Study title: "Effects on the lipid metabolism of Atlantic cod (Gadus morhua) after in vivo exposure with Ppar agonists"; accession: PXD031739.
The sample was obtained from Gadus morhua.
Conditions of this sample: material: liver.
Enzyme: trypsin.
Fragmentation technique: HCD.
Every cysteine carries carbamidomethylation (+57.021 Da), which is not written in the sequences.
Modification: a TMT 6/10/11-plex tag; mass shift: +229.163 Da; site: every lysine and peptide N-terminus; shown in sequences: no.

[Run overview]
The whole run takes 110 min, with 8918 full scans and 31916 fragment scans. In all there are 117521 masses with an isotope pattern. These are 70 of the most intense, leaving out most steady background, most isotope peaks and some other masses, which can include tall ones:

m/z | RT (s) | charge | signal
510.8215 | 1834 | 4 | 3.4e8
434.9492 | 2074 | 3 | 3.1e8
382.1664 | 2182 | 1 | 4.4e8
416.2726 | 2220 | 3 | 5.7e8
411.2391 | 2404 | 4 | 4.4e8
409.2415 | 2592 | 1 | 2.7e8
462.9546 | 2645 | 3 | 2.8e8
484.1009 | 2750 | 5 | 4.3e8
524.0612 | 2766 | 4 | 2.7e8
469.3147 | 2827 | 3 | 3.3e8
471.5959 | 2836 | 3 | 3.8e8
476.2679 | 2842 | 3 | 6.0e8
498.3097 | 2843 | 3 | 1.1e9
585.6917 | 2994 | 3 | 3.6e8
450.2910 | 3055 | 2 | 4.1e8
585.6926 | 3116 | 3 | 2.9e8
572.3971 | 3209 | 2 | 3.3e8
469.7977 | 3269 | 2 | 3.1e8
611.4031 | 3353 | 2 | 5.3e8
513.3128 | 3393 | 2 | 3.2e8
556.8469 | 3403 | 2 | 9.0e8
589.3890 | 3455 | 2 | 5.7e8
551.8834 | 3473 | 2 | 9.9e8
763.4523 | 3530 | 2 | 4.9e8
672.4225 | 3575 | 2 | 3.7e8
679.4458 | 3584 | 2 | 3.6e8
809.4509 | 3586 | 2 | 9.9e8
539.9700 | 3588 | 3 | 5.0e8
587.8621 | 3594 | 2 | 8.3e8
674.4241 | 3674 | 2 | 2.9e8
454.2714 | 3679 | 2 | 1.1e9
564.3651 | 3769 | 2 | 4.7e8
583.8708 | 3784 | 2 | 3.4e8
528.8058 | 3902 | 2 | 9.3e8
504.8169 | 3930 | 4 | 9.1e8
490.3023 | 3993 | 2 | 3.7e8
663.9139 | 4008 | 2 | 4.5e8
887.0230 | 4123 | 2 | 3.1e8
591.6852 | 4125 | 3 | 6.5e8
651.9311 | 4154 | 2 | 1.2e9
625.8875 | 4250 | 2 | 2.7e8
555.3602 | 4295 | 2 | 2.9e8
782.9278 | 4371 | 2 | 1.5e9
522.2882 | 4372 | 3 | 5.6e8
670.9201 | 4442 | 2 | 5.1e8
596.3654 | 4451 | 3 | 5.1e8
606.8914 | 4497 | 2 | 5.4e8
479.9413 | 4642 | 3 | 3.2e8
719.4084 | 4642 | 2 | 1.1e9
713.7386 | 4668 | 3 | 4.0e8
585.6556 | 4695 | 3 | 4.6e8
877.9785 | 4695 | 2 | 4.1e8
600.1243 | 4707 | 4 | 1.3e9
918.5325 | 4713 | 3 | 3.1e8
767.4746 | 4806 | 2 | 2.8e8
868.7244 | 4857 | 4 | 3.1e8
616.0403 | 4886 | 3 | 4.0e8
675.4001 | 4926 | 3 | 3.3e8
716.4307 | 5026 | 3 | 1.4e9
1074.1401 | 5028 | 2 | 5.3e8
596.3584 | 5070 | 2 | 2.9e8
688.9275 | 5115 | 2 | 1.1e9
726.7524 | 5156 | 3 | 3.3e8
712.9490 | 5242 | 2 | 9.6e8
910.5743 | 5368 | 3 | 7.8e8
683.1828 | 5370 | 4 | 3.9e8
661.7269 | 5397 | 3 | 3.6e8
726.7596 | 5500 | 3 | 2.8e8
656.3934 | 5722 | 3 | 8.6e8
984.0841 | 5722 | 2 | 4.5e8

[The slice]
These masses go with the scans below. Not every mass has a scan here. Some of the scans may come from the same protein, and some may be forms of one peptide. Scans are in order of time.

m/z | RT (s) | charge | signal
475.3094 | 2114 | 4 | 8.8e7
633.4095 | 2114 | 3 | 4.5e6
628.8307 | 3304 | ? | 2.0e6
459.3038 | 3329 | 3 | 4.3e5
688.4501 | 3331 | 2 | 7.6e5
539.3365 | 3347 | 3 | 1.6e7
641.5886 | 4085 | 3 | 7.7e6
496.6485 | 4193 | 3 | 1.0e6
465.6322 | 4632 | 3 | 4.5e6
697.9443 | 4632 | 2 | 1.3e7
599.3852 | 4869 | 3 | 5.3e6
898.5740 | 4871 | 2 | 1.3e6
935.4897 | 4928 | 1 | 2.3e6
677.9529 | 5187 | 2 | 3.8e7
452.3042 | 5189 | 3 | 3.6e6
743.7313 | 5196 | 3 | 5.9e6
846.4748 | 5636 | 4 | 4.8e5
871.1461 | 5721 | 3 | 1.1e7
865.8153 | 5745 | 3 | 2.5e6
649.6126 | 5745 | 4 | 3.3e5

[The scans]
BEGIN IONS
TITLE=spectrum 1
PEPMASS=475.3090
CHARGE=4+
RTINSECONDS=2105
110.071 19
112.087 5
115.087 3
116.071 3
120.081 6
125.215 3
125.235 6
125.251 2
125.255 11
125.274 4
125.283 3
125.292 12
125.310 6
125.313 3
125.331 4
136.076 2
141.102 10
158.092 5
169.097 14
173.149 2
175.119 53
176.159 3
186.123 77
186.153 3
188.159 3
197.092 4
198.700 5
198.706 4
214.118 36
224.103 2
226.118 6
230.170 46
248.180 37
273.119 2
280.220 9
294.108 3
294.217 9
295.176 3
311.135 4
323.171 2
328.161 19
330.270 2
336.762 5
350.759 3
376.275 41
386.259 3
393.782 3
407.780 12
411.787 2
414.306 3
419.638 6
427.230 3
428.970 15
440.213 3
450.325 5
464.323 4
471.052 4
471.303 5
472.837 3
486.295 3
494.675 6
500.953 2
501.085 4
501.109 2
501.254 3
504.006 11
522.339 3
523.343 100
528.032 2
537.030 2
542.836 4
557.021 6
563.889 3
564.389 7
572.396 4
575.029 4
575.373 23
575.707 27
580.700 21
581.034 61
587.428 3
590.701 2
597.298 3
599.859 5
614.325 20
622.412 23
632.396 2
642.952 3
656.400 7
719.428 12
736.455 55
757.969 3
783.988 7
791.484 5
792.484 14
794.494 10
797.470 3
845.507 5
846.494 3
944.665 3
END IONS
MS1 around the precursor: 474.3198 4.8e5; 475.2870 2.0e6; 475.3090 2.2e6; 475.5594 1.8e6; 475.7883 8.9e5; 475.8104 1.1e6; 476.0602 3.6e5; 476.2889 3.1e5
Putative peptide: KINIKPQVDR, 99%
Protein: Adenosylhomocysteinase (LOC115557320, A0A8C5FCP0)
Identified fragments:
112.087	imm(R-NH3)
158.092	y1-NH3
175.119	y1
230.170	intact tag
273.119	y2-NH3
294.217	b1²⁺
350.759	b2²⁺
407.780	b3²⁺
428.970	b5³⁺
464.323	b4²⁺
471.052	prec-NH3⁴⁺
471.303	prec-NH3⁴⁺+i
486.295	y6²⁺
504.006	b7³⁺
537.030	b8³⁺
542.836	y7²⁺
575.373	b9³⁺
575.707	b9³⁺+i
587.428	b1
597.298	y5-NH3
599.859	y8²⁺
614.325	y5
642.952	b5²⁺
656.400	y9²⁺

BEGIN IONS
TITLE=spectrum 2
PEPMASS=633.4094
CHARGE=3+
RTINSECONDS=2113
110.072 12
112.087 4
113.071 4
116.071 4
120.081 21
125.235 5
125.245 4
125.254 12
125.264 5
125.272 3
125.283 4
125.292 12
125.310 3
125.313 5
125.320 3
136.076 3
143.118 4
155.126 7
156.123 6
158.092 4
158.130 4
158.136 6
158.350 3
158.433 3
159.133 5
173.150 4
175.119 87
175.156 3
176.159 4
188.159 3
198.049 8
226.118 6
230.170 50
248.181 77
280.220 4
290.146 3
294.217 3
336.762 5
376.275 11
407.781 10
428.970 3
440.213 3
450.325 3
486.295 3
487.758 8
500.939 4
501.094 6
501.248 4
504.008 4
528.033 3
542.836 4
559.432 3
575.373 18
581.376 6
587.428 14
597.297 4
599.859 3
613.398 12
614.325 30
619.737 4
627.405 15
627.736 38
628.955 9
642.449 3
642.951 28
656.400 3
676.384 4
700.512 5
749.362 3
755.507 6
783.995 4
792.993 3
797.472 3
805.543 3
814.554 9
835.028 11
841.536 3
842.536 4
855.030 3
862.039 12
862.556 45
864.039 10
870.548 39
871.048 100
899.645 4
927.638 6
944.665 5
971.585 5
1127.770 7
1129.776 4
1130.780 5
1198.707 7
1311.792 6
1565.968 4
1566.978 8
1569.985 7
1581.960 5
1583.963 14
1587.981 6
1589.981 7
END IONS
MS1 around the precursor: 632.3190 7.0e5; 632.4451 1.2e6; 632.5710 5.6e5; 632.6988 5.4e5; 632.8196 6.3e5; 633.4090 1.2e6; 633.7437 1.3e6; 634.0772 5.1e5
Same neutral mass as scan 1, at another charge and at about the same time. Recurring here: scan 1's b3²⁺, b5²⁺, y1, y5, y6²⁺, y7²⁺, y8²⁺ and y9²⁺.
Putative peptide: KINIKPQVDR, 99%
Protein: Adenosylhomocysteinase (LOC115557320, A0A8C5FCP0)
Identified fragments:
112.087	imm(R-NH3)
158.092	y1-NH3
175.119	y1
230.170	intact tag
290.146	y2
294.217	b1²⁺
407.781	b3²⁺
440.213	int. PQVD
486.295	y6²⁺
542.836	y7²⁺
559.432	a1
587.428	b1
597.297	y5-NH3
599.859	y8²⁺
614.325	y5
627.405	prec-H2O³⁺
627.736	prec-NH3³⁺
642.951	b5²⁺
656.400	y9²⁺
700.512	b2
755.507	b7²⁺
814.554	b3
862.556	b9²⁺
899.645	a4
927.638	b4
971.585	y6
1198.707	y8
1311.792	y9

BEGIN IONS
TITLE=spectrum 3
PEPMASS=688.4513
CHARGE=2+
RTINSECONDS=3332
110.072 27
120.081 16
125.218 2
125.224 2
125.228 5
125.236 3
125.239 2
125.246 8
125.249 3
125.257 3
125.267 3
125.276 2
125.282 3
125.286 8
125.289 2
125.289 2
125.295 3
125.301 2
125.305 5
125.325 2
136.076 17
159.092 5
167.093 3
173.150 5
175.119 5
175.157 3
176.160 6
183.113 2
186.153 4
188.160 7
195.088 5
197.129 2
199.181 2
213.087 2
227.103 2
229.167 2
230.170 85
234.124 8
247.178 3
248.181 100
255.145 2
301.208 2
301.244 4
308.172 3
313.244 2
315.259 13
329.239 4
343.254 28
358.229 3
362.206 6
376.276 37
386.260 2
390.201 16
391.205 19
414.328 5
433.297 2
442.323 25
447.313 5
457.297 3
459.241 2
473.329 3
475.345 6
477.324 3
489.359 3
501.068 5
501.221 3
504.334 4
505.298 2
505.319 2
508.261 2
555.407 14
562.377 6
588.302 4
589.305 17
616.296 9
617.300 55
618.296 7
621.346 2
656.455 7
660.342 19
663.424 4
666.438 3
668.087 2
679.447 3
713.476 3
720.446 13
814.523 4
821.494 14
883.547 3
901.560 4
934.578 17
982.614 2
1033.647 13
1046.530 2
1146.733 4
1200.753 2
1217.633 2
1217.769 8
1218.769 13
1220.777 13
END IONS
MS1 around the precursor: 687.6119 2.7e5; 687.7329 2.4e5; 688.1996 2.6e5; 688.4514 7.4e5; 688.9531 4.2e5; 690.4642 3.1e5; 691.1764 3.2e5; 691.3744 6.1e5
Putative peptide: LVLTGTSVK, 99%
Protein: WD repeat-containing protein 70 (A0A8C5F892)
Identified fragments:
230.170	intact tag
315.259	a1
343.254	b1
376.276	y1
414.328	a2
442.323	b2
475.345	y2
555.407	b3
562.377	y3
656.455	b4
663.424	y4
679.447	prec-H2O²⁺
713.476	b5
720.446	y5
814.523	b6
821.494	y6
883.547	b7-H2O
901.560	b7
934.578	y7
982.614	b8-H2O
1033.647	y8

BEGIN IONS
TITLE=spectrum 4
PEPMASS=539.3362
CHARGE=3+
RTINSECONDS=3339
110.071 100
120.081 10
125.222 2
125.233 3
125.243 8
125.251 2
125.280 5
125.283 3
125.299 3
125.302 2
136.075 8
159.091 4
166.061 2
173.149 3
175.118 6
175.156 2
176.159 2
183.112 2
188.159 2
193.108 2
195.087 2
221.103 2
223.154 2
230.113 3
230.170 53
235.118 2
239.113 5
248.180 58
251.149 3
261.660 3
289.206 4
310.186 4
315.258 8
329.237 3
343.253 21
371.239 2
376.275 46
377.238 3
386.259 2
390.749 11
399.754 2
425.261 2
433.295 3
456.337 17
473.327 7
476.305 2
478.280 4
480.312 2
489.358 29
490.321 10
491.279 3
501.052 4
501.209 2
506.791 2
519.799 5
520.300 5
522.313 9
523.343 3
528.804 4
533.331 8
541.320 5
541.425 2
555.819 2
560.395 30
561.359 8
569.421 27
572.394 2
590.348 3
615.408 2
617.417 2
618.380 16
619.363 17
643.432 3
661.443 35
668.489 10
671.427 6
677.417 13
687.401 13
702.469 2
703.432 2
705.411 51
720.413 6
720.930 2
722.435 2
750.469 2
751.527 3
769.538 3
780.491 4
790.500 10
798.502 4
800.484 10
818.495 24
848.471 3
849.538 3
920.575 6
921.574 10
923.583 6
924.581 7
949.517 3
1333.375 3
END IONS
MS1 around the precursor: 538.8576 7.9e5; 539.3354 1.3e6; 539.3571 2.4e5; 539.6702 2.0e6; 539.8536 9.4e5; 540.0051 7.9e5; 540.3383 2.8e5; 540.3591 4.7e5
Putative peptide: LFAGSLHTAIK, 99%
Protein: Annexin (anxa5b, A0A8C5BJA2)
Identified fragments:
110.071	imm(H)
120.081	imm(F)
221.103	int. HT-H2O
223.154	int. LH-CO
230.170	intact tag
239.113	int. HT
251.149	int. LH
315.258	a1
343.253	b1
376.275	y1
390.749	y5-H2O²⁺
399.754	y5²⁺
478.280	b7²⁺
489.358	y2
490.321	b2
519.799	b8-H2O²⁺
520.300	b8-H2O²⁺+i
528.804	b8²⁺
533.331	prec-H2O³⁺
560.395	y3
561.359	b3
618.380	b4
643.432	y4-H2O
661.443	y4
677.417	a5
687.401	b5-H2O
705.411	b5
780.491	y5-H2O
790.500	a6
798.502	y5
800.484	b6-H2O
818.495	b6

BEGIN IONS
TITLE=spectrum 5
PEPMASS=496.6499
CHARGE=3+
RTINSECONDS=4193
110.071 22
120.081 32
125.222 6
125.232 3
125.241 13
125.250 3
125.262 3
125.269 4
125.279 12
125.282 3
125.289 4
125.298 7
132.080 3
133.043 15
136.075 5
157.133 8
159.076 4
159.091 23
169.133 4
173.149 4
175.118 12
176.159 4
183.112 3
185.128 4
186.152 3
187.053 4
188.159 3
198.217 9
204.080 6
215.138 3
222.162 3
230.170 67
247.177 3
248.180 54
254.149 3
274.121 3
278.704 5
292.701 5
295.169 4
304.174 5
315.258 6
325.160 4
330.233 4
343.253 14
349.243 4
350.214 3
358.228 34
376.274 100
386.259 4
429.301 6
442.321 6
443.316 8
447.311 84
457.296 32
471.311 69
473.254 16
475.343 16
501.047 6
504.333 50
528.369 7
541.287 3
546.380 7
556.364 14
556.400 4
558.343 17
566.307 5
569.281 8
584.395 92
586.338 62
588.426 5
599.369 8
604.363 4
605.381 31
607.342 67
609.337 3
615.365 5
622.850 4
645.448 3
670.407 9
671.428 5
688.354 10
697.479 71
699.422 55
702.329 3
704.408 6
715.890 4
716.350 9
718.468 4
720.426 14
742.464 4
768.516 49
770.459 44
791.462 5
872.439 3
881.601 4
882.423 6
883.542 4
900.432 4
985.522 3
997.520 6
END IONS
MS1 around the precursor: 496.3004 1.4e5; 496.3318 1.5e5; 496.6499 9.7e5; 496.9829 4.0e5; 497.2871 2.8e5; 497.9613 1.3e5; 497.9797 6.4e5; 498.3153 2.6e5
Putative peptide: QIILALCAK, 99%
Protein: Leucine rich pentatricopeptide repeat containing (LRPPRC, A0A8C5B5I4)
Identified fragments:
133.043	imm(C(cam))
157.133	int. LA-CO
185.128	int. LA
230.170	intact tag
274.121	int. LC
304.174	y3²⁺
330.233	a1
358.228	b1
376.274	y1
429.301	y2-H2O
443.316	a2
447.311	y2
471.311	b2
556.400	a3
584.395	b3
607.342	y3
697.479	b4
720.426	y4
768.516	b5
791.462	y5
881.601	b6

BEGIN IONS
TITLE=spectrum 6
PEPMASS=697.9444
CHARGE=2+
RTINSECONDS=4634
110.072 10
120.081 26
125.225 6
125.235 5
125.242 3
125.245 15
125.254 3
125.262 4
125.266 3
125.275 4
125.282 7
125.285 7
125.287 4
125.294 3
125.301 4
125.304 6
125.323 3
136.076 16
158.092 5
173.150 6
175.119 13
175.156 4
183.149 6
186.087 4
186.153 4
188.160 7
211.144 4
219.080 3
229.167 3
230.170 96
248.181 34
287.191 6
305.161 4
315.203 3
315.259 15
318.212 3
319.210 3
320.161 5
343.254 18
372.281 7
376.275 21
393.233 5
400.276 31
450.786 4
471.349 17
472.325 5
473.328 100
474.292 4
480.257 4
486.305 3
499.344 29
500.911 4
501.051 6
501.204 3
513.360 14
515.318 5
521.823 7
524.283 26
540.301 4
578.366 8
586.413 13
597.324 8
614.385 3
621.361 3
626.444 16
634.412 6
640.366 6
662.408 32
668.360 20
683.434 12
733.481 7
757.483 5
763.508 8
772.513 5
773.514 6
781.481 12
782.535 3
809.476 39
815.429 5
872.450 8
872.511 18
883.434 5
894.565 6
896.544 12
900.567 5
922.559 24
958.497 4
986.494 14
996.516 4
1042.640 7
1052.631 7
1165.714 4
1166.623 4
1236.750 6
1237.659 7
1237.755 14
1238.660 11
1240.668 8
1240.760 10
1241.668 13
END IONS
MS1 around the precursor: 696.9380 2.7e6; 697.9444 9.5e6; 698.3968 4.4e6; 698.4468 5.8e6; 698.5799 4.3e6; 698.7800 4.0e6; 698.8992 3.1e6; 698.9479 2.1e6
Putative peptide: LGVYFLPK, 99%
Protein: Adenosylhomocysteinase (LOC115557320, A0A8C5FCP0)
Identified fragments:
120.081	imm(F)
136.076	imm(Y)
230.170	intact tag
315.259	a1
320.161	int. GVY
343.254	b1
372.281	a2
376.275	y1
400.276	b2
471.349	a3
473.328	y2
499.344	b3
586.413	y3
634.412	a4
662.408	b4
733.481	y4
781.481	a5
809.476	b5
894.565	a6
896.544	y5
922.559	b6
1052.631	y7

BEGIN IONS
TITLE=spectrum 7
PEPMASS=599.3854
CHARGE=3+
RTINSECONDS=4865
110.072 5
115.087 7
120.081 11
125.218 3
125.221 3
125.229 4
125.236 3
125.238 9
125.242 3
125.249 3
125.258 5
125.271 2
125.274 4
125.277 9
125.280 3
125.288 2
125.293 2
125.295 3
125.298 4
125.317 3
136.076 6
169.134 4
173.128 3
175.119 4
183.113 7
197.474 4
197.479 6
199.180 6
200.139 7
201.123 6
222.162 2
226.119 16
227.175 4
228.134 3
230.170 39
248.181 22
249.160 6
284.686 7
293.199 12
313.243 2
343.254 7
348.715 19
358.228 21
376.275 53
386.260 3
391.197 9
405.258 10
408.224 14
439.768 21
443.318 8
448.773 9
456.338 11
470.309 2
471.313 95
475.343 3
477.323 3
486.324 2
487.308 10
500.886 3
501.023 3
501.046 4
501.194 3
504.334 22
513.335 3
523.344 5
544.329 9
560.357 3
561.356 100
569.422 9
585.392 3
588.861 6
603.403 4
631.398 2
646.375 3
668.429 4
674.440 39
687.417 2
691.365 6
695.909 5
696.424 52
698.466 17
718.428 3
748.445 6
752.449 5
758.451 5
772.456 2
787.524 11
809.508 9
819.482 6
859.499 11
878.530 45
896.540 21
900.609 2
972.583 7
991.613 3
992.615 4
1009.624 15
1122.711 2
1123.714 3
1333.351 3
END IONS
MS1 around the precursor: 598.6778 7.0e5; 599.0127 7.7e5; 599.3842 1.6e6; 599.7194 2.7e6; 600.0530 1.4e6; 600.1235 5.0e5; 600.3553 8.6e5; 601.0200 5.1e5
Putative peptide: QIPQLSLLLGQK, 99%
Protein: NADH-ubiquinone oxidoreductase chain 5 (MT-ND5, P55782)
Identified fragments:
173.128	int. LS-CO
183.113	int. LS-H2O
199.180	int. LL-CO
201.123	int. LS
226.119	int. PQ
227.175	int. LL
230.170	intact tag
358.228	b1
376.275	y1
443.318	a2
471.313	b2
486.324	y2-H2O
487.308	y2-NH3
504.334	y2
544.329	y3-NH3
561.356	y3
668.429	a4
674.440	y4
696.424	b4
787.524	y5
809.508	b5
878.530	b6-H2O
896.540	b6
900.609	y6
991.613	b7-H2O
992.615	b7-H2O+i
1009.624	b7
1122.711	b8
1123.714	b8+i

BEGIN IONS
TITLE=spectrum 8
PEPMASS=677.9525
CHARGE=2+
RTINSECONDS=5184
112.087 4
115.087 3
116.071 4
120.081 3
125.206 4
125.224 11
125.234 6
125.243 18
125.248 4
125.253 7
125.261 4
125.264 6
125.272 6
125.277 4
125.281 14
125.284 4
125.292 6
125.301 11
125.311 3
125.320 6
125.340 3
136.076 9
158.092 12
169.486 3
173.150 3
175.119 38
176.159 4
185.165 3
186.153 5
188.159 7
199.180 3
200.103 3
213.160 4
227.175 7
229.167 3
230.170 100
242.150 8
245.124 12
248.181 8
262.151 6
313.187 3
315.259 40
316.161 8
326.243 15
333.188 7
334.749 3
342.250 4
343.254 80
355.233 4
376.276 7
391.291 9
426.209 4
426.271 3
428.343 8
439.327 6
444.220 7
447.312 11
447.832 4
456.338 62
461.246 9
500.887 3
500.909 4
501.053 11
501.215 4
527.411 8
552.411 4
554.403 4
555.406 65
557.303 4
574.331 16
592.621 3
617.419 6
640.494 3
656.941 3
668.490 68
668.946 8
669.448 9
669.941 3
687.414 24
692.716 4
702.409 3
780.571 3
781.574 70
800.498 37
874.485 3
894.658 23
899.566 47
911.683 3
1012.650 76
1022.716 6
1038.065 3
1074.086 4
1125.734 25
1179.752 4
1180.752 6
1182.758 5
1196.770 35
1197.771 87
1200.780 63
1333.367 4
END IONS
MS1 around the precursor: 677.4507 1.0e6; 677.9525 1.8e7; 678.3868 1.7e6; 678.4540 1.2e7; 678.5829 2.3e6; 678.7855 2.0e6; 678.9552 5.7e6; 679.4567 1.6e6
Putative peptide: LLVILLQASR, 99%
Protein: Annexin (anxa5b, A0A8C5BJA2)
Identified fragments:
112.087	imm(R-NH3)
158.092	y1-NH3
175.119	y1
185.165	int. LV-CO
199.180	int. IL-CO
200.103	int. QA
213.160	int. LV
227.175	int. IL
230.170	intact tag
242.150	int. LQ
245.124	y2-NH3
262.151	y2
313.187	int. LQA
315.259	a1
316.161	y3-NH3
326.243	int. LVI
333.188	y3
343.254	b1
355.233	int. LLQ
426.271	int. LLQA
428.343	a2
439.327	int. LVIL
444.220	y4-NH3
456.338	b2
461.246	y4
527.411	a3
555.406	b3
557.303	y5-NH3
574.331	y5
640.494	a4
668.490	b4
668.946	prec-H2O²⁺
669.448	prec-H2O²⁺+i
687.414	y6
781.574	b5
800.498	y7
894.658	b6
899.566	y8
1012.650	y9
1022.716	b7

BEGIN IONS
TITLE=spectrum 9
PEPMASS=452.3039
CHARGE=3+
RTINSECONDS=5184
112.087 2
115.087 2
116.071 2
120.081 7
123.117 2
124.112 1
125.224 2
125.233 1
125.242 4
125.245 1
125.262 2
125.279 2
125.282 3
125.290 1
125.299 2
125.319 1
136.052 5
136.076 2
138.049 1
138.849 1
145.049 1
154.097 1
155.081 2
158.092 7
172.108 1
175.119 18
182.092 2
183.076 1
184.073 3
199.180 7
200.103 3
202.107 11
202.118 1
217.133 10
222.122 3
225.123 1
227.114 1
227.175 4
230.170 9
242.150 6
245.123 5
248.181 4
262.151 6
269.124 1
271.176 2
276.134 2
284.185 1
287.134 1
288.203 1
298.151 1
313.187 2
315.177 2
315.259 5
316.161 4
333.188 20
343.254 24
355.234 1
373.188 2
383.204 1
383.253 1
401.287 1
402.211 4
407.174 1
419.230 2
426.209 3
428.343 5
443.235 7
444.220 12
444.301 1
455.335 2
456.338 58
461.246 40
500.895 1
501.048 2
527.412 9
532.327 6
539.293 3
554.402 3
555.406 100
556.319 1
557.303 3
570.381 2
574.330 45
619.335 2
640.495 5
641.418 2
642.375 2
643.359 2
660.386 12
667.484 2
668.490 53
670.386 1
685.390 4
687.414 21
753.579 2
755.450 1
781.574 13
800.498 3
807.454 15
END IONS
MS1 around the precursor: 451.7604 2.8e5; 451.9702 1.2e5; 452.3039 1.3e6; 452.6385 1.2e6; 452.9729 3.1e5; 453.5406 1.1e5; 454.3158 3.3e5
Same neutral mass as scan 8, at another charge and at about the same time. Shared peaks include scan 8's b5, y1, y2, y3, y4, y5, y6 and y7.
Putative peptide: LLVILLQASR, 99%
Protein: Annexin (anxa5b, A0A8C5BJA2)
Identified fragments:
112.087	imm(R-NH3)
158.092	y1-NH3
172.108	int. QA-CO
175.119	y1
199.180	int. IL-CO
200.103	int. QA
222.122	y4-H2O²⁺
227.175	int. IL
230.170	intact tag
242.150	int. LQ
245.123	y2-NH3
262.151	y2
269.124	int. QAS-H2O
287.134	int. QAS
313.187	int. LQA
315.177	y3-H2O
315.259	a1
316.161	y3-NH3
333.188	y3
343.254	b1
355.234	int. LLQ
428.343	a2
443.235	y4-H2O
444.220	y4-NH3
456.338	b2
461.246	y4
527.412	a3
555.406	b3
556.319	y5-H2O
557.303	y5-NH3
574.330	y5
640.495	a4
668.490	b4
670.386	y6-NH3
687.414	y6
753.579	a5
781.574	b5
800.498	y7

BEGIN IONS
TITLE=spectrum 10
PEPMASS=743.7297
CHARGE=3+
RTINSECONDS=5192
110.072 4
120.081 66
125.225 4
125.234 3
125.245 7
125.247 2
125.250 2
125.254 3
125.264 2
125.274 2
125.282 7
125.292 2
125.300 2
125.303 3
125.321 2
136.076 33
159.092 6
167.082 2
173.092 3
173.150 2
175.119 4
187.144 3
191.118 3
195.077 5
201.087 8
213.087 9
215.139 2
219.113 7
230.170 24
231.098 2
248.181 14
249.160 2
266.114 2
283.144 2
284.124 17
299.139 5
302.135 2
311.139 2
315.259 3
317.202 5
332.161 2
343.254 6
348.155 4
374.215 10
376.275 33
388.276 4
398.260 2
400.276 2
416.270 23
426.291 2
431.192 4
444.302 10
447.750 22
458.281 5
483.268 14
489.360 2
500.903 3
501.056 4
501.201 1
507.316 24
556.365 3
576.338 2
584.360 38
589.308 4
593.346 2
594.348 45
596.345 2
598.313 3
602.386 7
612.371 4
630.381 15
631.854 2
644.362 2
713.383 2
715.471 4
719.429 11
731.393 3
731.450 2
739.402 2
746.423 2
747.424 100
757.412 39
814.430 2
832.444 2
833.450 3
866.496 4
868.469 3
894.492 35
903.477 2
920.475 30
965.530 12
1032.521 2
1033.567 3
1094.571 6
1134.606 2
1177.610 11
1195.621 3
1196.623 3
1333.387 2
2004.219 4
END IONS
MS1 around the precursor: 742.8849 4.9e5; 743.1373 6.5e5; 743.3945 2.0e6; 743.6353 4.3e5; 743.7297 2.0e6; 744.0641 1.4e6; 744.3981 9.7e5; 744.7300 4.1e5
Putative peptide: SVPAYFAETLYYSMK isolated at M+1, 99%
Protein: Annexin (anxa5b, A0A8C5BJA2)
Identified fragments:
120.081	imm(F)
136.076	imm(Y)
173.092	int. AE-CO
187.144	int. TL-CO
191.118	int. FA-CO
201.087	int. AE
213.087	int. ET-H2O
215.139	int. TL
219.113	int. FA
230.170	intact tag
231.098	int. ET
283.144	int. YF-CO
284.124	int. AET-H2O
302.135	int. AET
311.139	int. YF
317.202	b1
332.161	int. PAY
348.155	int. FAE
376.275	y1
388.276	a2
398.260	b2-H2O
416.270	b2
507.316	y2
556.365	a4
576.338	y3-H2O
584.360	b4
594.348	y3
719.429	a5
739.402	y4-H2O
747.424	b5
757.412	y4
866.496	a6
894.492	b6
920.475	y5
965.530	b7
1033.567	y6
1094.571	b8
1134.606	y7
1177.610	b9-H2O
1195.621	b9
1196.623	b9+i

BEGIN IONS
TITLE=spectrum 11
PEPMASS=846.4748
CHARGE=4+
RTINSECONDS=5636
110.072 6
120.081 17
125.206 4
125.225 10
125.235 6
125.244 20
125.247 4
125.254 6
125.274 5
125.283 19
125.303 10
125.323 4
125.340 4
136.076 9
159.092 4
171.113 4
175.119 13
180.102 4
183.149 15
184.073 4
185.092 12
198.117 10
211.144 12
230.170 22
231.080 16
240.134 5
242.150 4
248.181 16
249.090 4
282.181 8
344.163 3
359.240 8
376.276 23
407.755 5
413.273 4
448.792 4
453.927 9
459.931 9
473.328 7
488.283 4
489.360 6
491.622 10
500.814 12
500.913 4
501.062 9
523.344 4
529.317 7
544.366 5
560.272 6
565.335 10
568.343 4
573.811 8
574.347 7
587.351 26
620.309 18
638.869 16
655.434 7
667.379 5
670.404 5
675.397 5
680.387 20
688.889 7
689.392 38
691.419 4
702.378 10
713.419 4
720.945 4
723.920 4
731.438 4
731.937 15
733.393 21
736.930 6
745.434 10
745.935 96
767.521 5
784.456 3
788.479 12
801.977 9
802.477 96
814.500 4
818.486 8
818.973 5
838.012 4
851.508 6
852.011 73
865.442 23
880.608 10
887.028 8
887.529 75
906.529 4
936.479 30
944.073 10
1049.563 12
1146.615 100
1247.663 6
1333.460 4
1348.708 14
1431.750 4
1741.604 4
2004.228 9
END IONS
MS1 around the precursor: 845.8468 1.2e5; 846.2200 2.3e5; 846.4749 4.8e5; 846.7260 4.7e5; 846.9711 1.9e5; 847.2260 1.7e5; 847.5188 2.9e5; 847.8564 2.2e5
Putative peptide: GELGGKFETLIVALM[Oxidation]TTPLAYDVEALR isolated at M+1, 99%
Protein: Annexin (anxa5b, A0A8C5BJA2)
Identified fragments:
120.081	imm(F)
136.076	imm(Y)
171.113	int. LG
175.119	y1
183.149	int. PL-CO
211.144	int. PL
230.170	intact tag
231.080	int. M[Oxidation]T-H2O
249.090	int. M[Oxidation]T
282.181	int. PLA
359.240	y3
488.283	y4
500.814	b6²⁺
529.317	b3
560.272	int. PLAYD
573.811	y10²⁺
574.347	b7²⁺
587.351	y5
638.869	b8²⁺
680.387	b9-H2O²⁺
689.392	b9²⁺
702.378	y6
736.930	b10-H2O²⁺
745.935	b10²⁺
802.477	b11²⁺
852.011	b12²⁺
865.442	y7
887.529	b13²⁺
936.479	y8
944.073	b14²⁺
1049.563	y9
1146.615	y10
1247.663	y11
1348.708	y12
1431.750	y13-CH4SO

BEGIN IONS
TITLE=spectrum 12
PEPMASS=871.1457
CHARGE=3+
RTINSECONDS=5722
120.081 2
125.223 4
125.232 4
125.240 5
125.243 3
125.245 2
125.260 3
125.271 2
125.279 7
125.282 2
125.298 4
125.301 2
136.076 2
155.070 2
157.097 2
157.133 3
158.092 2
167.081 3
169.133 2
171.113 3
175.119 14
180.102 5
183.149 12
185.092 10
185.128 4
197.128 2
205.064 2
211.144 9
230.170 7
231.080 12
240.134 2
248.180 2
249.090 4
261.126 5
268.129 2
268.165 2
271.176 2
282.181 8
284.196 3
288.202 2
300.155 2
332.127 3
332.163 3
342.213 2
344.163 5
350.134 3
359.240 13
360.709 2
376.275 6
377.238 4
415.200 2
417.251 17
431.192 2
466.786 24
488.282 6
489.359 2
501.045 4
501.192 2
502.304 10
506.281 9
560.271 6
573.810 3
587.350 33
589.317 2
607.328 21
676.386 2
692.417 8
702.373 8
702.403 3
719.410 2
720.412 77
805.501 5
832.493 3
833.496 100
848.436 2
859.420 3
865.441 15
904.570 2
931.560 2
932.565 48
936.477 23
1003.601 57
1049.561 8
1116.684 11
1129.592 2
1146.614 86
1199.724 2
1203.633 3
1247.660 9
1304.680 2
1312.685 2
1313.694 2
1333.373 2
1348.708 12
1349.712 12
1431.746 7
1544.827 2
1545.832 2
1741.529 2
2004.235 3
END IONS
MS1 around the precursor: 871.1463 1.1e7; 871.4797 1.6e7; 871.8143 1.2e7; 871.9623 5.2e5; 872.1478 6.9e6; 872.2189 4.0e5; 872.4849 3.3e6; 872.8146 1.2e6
Putative peptide: FETLIVALM[Oxidation]TTPLAYDVEALR, 99%
Protein: Annexin (anxa5b, A0A8C5BJA2)
Identified fragments:
120.081	imm(F)
136.076	imm(Y)
157.133	int. AL-CO
158.092	y1-NH3
171.113	int. VA
175.119	y1
183.149	int. PL-CO
185.128	int. AL
211.144	int. PL
230.170	intact tag
231.080	int. M[Oxidation]T-H2O
249.090	int. M[Oxidation]T
261.126	int. LM[Oxidation]
271.176	y2-NH3
282.181	int. PLA
284.196	int. IVA
288.202	y2
300.155	int. TTP
332.163	int. ALM[Oxidation]
342.213	y3-NH3
350.134	int. AYD
359.240	y3
377.238	b1
488.282	y4
506.281	b2
560.271	int. PLAYD
573.810	y10²⁺
587.350	y5
589.317	b3-H2O
607.328	b3
692.417	a4
702.373	y6
702.403	b4-H2O
720.412	b4
805.501	a5
833.496	b5
865.441	y7
904.570	a6
932.565	b6
936.477	y8
1003.601	b7
1049.561	y9
1116.684	b8
1129.592	y10-NH3
1146.614	y10
1199.724	b9-CH4SO
1247.660	y11
1348.708	y12
1349.712	y12+i
1431.746	y13-CH4SO
1544.827	y14-CH4SO
1545.832	y14-CH4SO+i

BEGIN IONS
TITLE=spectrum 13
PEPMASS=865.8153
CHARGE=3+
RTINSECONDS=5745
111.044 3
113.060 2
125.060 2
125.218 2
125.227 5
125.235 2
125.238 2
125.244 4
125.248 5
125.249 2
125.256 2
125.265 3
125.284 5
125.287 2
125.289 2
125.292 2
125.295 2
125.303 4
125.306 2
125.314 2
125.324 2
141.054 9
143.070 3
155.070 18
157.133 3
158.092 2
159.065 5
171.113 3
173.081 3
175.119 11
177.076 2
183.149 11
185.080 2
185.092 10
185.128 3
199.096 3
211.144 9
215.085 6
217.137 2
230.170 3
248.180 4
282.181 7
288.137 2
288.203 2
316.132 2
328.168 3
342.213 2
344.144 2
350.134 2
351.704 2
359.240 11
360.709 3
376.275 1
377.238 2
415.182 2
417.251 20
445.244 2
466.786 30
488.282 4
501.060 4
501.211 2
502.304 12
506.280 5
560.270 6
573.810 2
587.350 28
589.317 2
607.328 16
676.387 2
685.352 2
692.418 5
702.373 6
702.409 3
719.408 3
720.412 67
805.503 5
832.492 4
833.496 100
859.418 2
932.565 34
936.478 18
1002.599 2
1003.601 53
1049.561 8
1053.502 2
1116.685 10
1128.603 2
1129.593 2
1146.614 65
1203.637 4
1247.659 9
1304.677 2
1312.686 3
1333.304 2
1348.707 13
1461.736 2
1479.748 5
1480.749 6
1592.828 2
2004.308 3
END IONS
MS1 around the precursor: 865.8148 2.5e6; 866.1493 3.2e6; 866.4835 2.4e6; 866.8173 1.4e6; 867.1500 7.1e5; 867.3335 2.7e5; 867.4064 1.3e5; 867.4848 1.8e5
Relative to scan 12, the neutral mass is about 15.99 Da lighter. Shared peaks include that scan's y5, y6, y8, y9, y10, y10²⁺, y11 and y12.
Putative peptide: FETLIVALMTTPLAYDVEALR, 99%
Protein: Annexin (anxa5b, A0A8C5BJA2)
Identified fragments:
157.133	int. AL-CO
158.092	y1-NH3
171.113	int. VA
175.119	y1
183.149	int. PL-CO
185.128	int. AL
211.144	int. PL
230.170	intact tag
282.181	int. PLA
288.203	y2
342.213	y3-NH3
344.144	int. DVE
350.134	int. AYD
359.240	y3
377.238	b1
415.182	int. DVEA
445.244	int. PLAY
488.282	y4
506.280	b2
560.270	int. PLAYD
573.810	y10²⁺
587.350	y5
589.317	b3-H2O
607.328	b3
685.352	y6-NH3
692.418	a4
702.373	y6
720.412	b4
805.503	a5
833.496	b5
932.565	b6
936.478	y8
1003.601	b7
1049.561	y9
1116.685	b8
1128.603	y10-H2O
1129.593	y10-NH3
1146.614	y10
1247.659	y11
1348.707	y12
1461.736	y13-H2O
1479.748	y13
1480.749	y13+i
1592.828	y14

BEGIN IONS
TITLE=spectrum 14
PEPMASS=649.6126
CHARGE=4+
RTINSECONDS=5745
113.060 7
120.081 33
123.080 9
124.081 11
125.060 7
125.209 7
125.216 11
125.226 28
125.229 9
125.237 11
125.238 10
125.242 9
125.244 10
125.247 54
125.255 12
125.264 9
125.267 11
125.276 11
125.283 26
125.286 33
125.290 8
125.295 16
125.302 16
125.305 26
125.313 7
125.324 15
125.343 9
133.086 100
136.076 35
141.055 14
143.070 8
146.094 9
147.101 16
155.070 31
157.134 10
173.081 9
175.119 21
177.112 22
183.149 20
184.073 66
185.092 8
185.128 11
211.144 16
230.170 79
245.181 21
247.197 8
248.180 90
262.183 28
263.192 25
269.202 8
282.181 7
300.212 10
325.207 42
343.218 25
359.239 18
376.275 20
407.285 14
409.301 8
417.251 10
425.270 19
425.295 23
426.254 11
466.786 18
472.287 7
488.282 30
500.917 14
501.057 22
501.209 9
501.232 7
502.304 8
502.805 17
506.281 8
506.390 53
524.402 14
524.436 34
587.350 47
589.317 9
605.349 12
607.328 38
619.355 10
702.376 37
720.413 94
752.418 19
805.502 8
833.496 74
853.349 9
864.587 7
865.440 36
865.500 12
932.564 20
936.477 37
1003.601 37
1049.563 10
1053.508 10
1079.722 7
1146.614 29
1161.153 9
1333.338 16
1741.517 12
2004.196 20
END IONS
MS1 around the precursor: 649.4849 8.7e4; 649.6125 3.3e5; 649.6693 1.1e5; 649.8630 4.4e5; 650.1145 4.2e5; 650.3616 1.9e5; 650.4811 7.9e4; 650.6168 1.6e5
Same neutral mass as scan 13, at another charge and at about the same time. The peaks in common include that scan's y1, y3, y4, y5, y6, y8, y9 and y10.
Putative peptide: FETLIVALMTTPLAYDVEALR, 99%
Protein: Annexin (anxa5b, A0A8C5BJA2)
Identified fragments:
120.081	imm(F)
136.076	imm(Y)
175.119	y1
230.170	intact tag
282.181	int. PLA
359.239	y3
488.282	y4
506.281	b2
587.350	y5
589.317	b3-H2O
607.328	b3
702.376	y6
720.413	b4
805.502	a5
833.496	b5
865.440	y7
932.564	b6
936.477	y8
1003.601	b7
1049.563	y9
1146.614	y10

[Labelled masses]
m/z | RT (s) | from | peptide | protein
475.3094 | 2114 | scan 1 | KINIKPQVDR | Adenosylhomocysteinase (A0A8C5FCP0)
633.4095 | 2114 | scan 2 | KINIKPQVDR | Adenosylhomocysteinase (A0A8C5FCP0)
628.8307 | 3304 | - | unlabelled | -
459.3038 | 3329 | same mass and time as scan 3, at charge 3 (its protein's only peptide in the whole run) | LVLTGTSVK | WD repeat-containing protein 70 (A0A8C5F892) (rests on one peptide)
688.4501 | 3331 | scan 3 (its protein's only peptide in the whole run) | LVLTGTSVK | WD repeat-containing protein 70 (A0A8C5F892) (rests on one peptide)
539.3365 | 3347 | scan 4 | LFAGSLHTAIK | anxa5b
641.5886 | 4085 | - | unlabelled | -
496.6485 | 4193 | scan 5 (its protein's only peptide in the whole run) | QIILALCAK | LRPPRC (rests on one peptide)
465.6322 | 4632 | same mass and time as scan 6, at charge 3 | LGVYFLPK | Adenosylhomocysteinase (A0A8C5FCP0)
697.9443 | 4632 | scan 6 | LGVYFLPK | Adenosylhomocysteinase (A0A8C5FCP0)
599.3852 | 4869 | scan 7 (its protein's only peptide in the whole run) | QIPQLSLLLGQK | MT-ND5 (rests on one peptide)
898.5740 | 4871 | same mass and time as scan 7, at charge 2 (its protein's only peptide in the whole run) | QIPQLSLLLGQK | MT-ND5 (rests on one peptide)
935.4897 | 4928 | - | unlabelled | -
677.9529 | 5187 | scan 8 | LLVILLQASR | anxa5b
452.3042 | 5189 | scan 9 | LLVILLQASR | anxa5b
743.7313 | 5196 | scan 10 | SVPAYFAETLYYSMK isolated at M+1 | anxa5b
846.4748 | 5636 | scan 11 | GELGGKFETLIVALM[Oxidation]TTPLAYDVEALR isolated at M+1 | anxa5b
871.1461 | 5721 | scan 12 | FETLIVALM[Oxidation]TTPLAYDVEALR | anxa5b
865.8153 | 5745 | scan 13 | FETLIVALMTTPLAYDVEALR | anxa5b
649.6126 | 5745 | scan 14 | FETLIVALMTTPLAYDVEALR | anxa5b

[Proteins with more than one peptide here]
- Scans 1, 2 and 6: 2 peptides of Adenosylhomocysteinase (LOC115557320, A0A8C5FCP0). These scans cover residues 490-499 and 553-560 of its 604 residues.
- Scans 4, 8, 9, 10, 11, 12, 13 and 14: 5 peptides of Annexin (anxa5b, A0A8C5BJA2). These scans cover residues 69-95, 150-159, 242-256 and 287-297 of its 317 residues.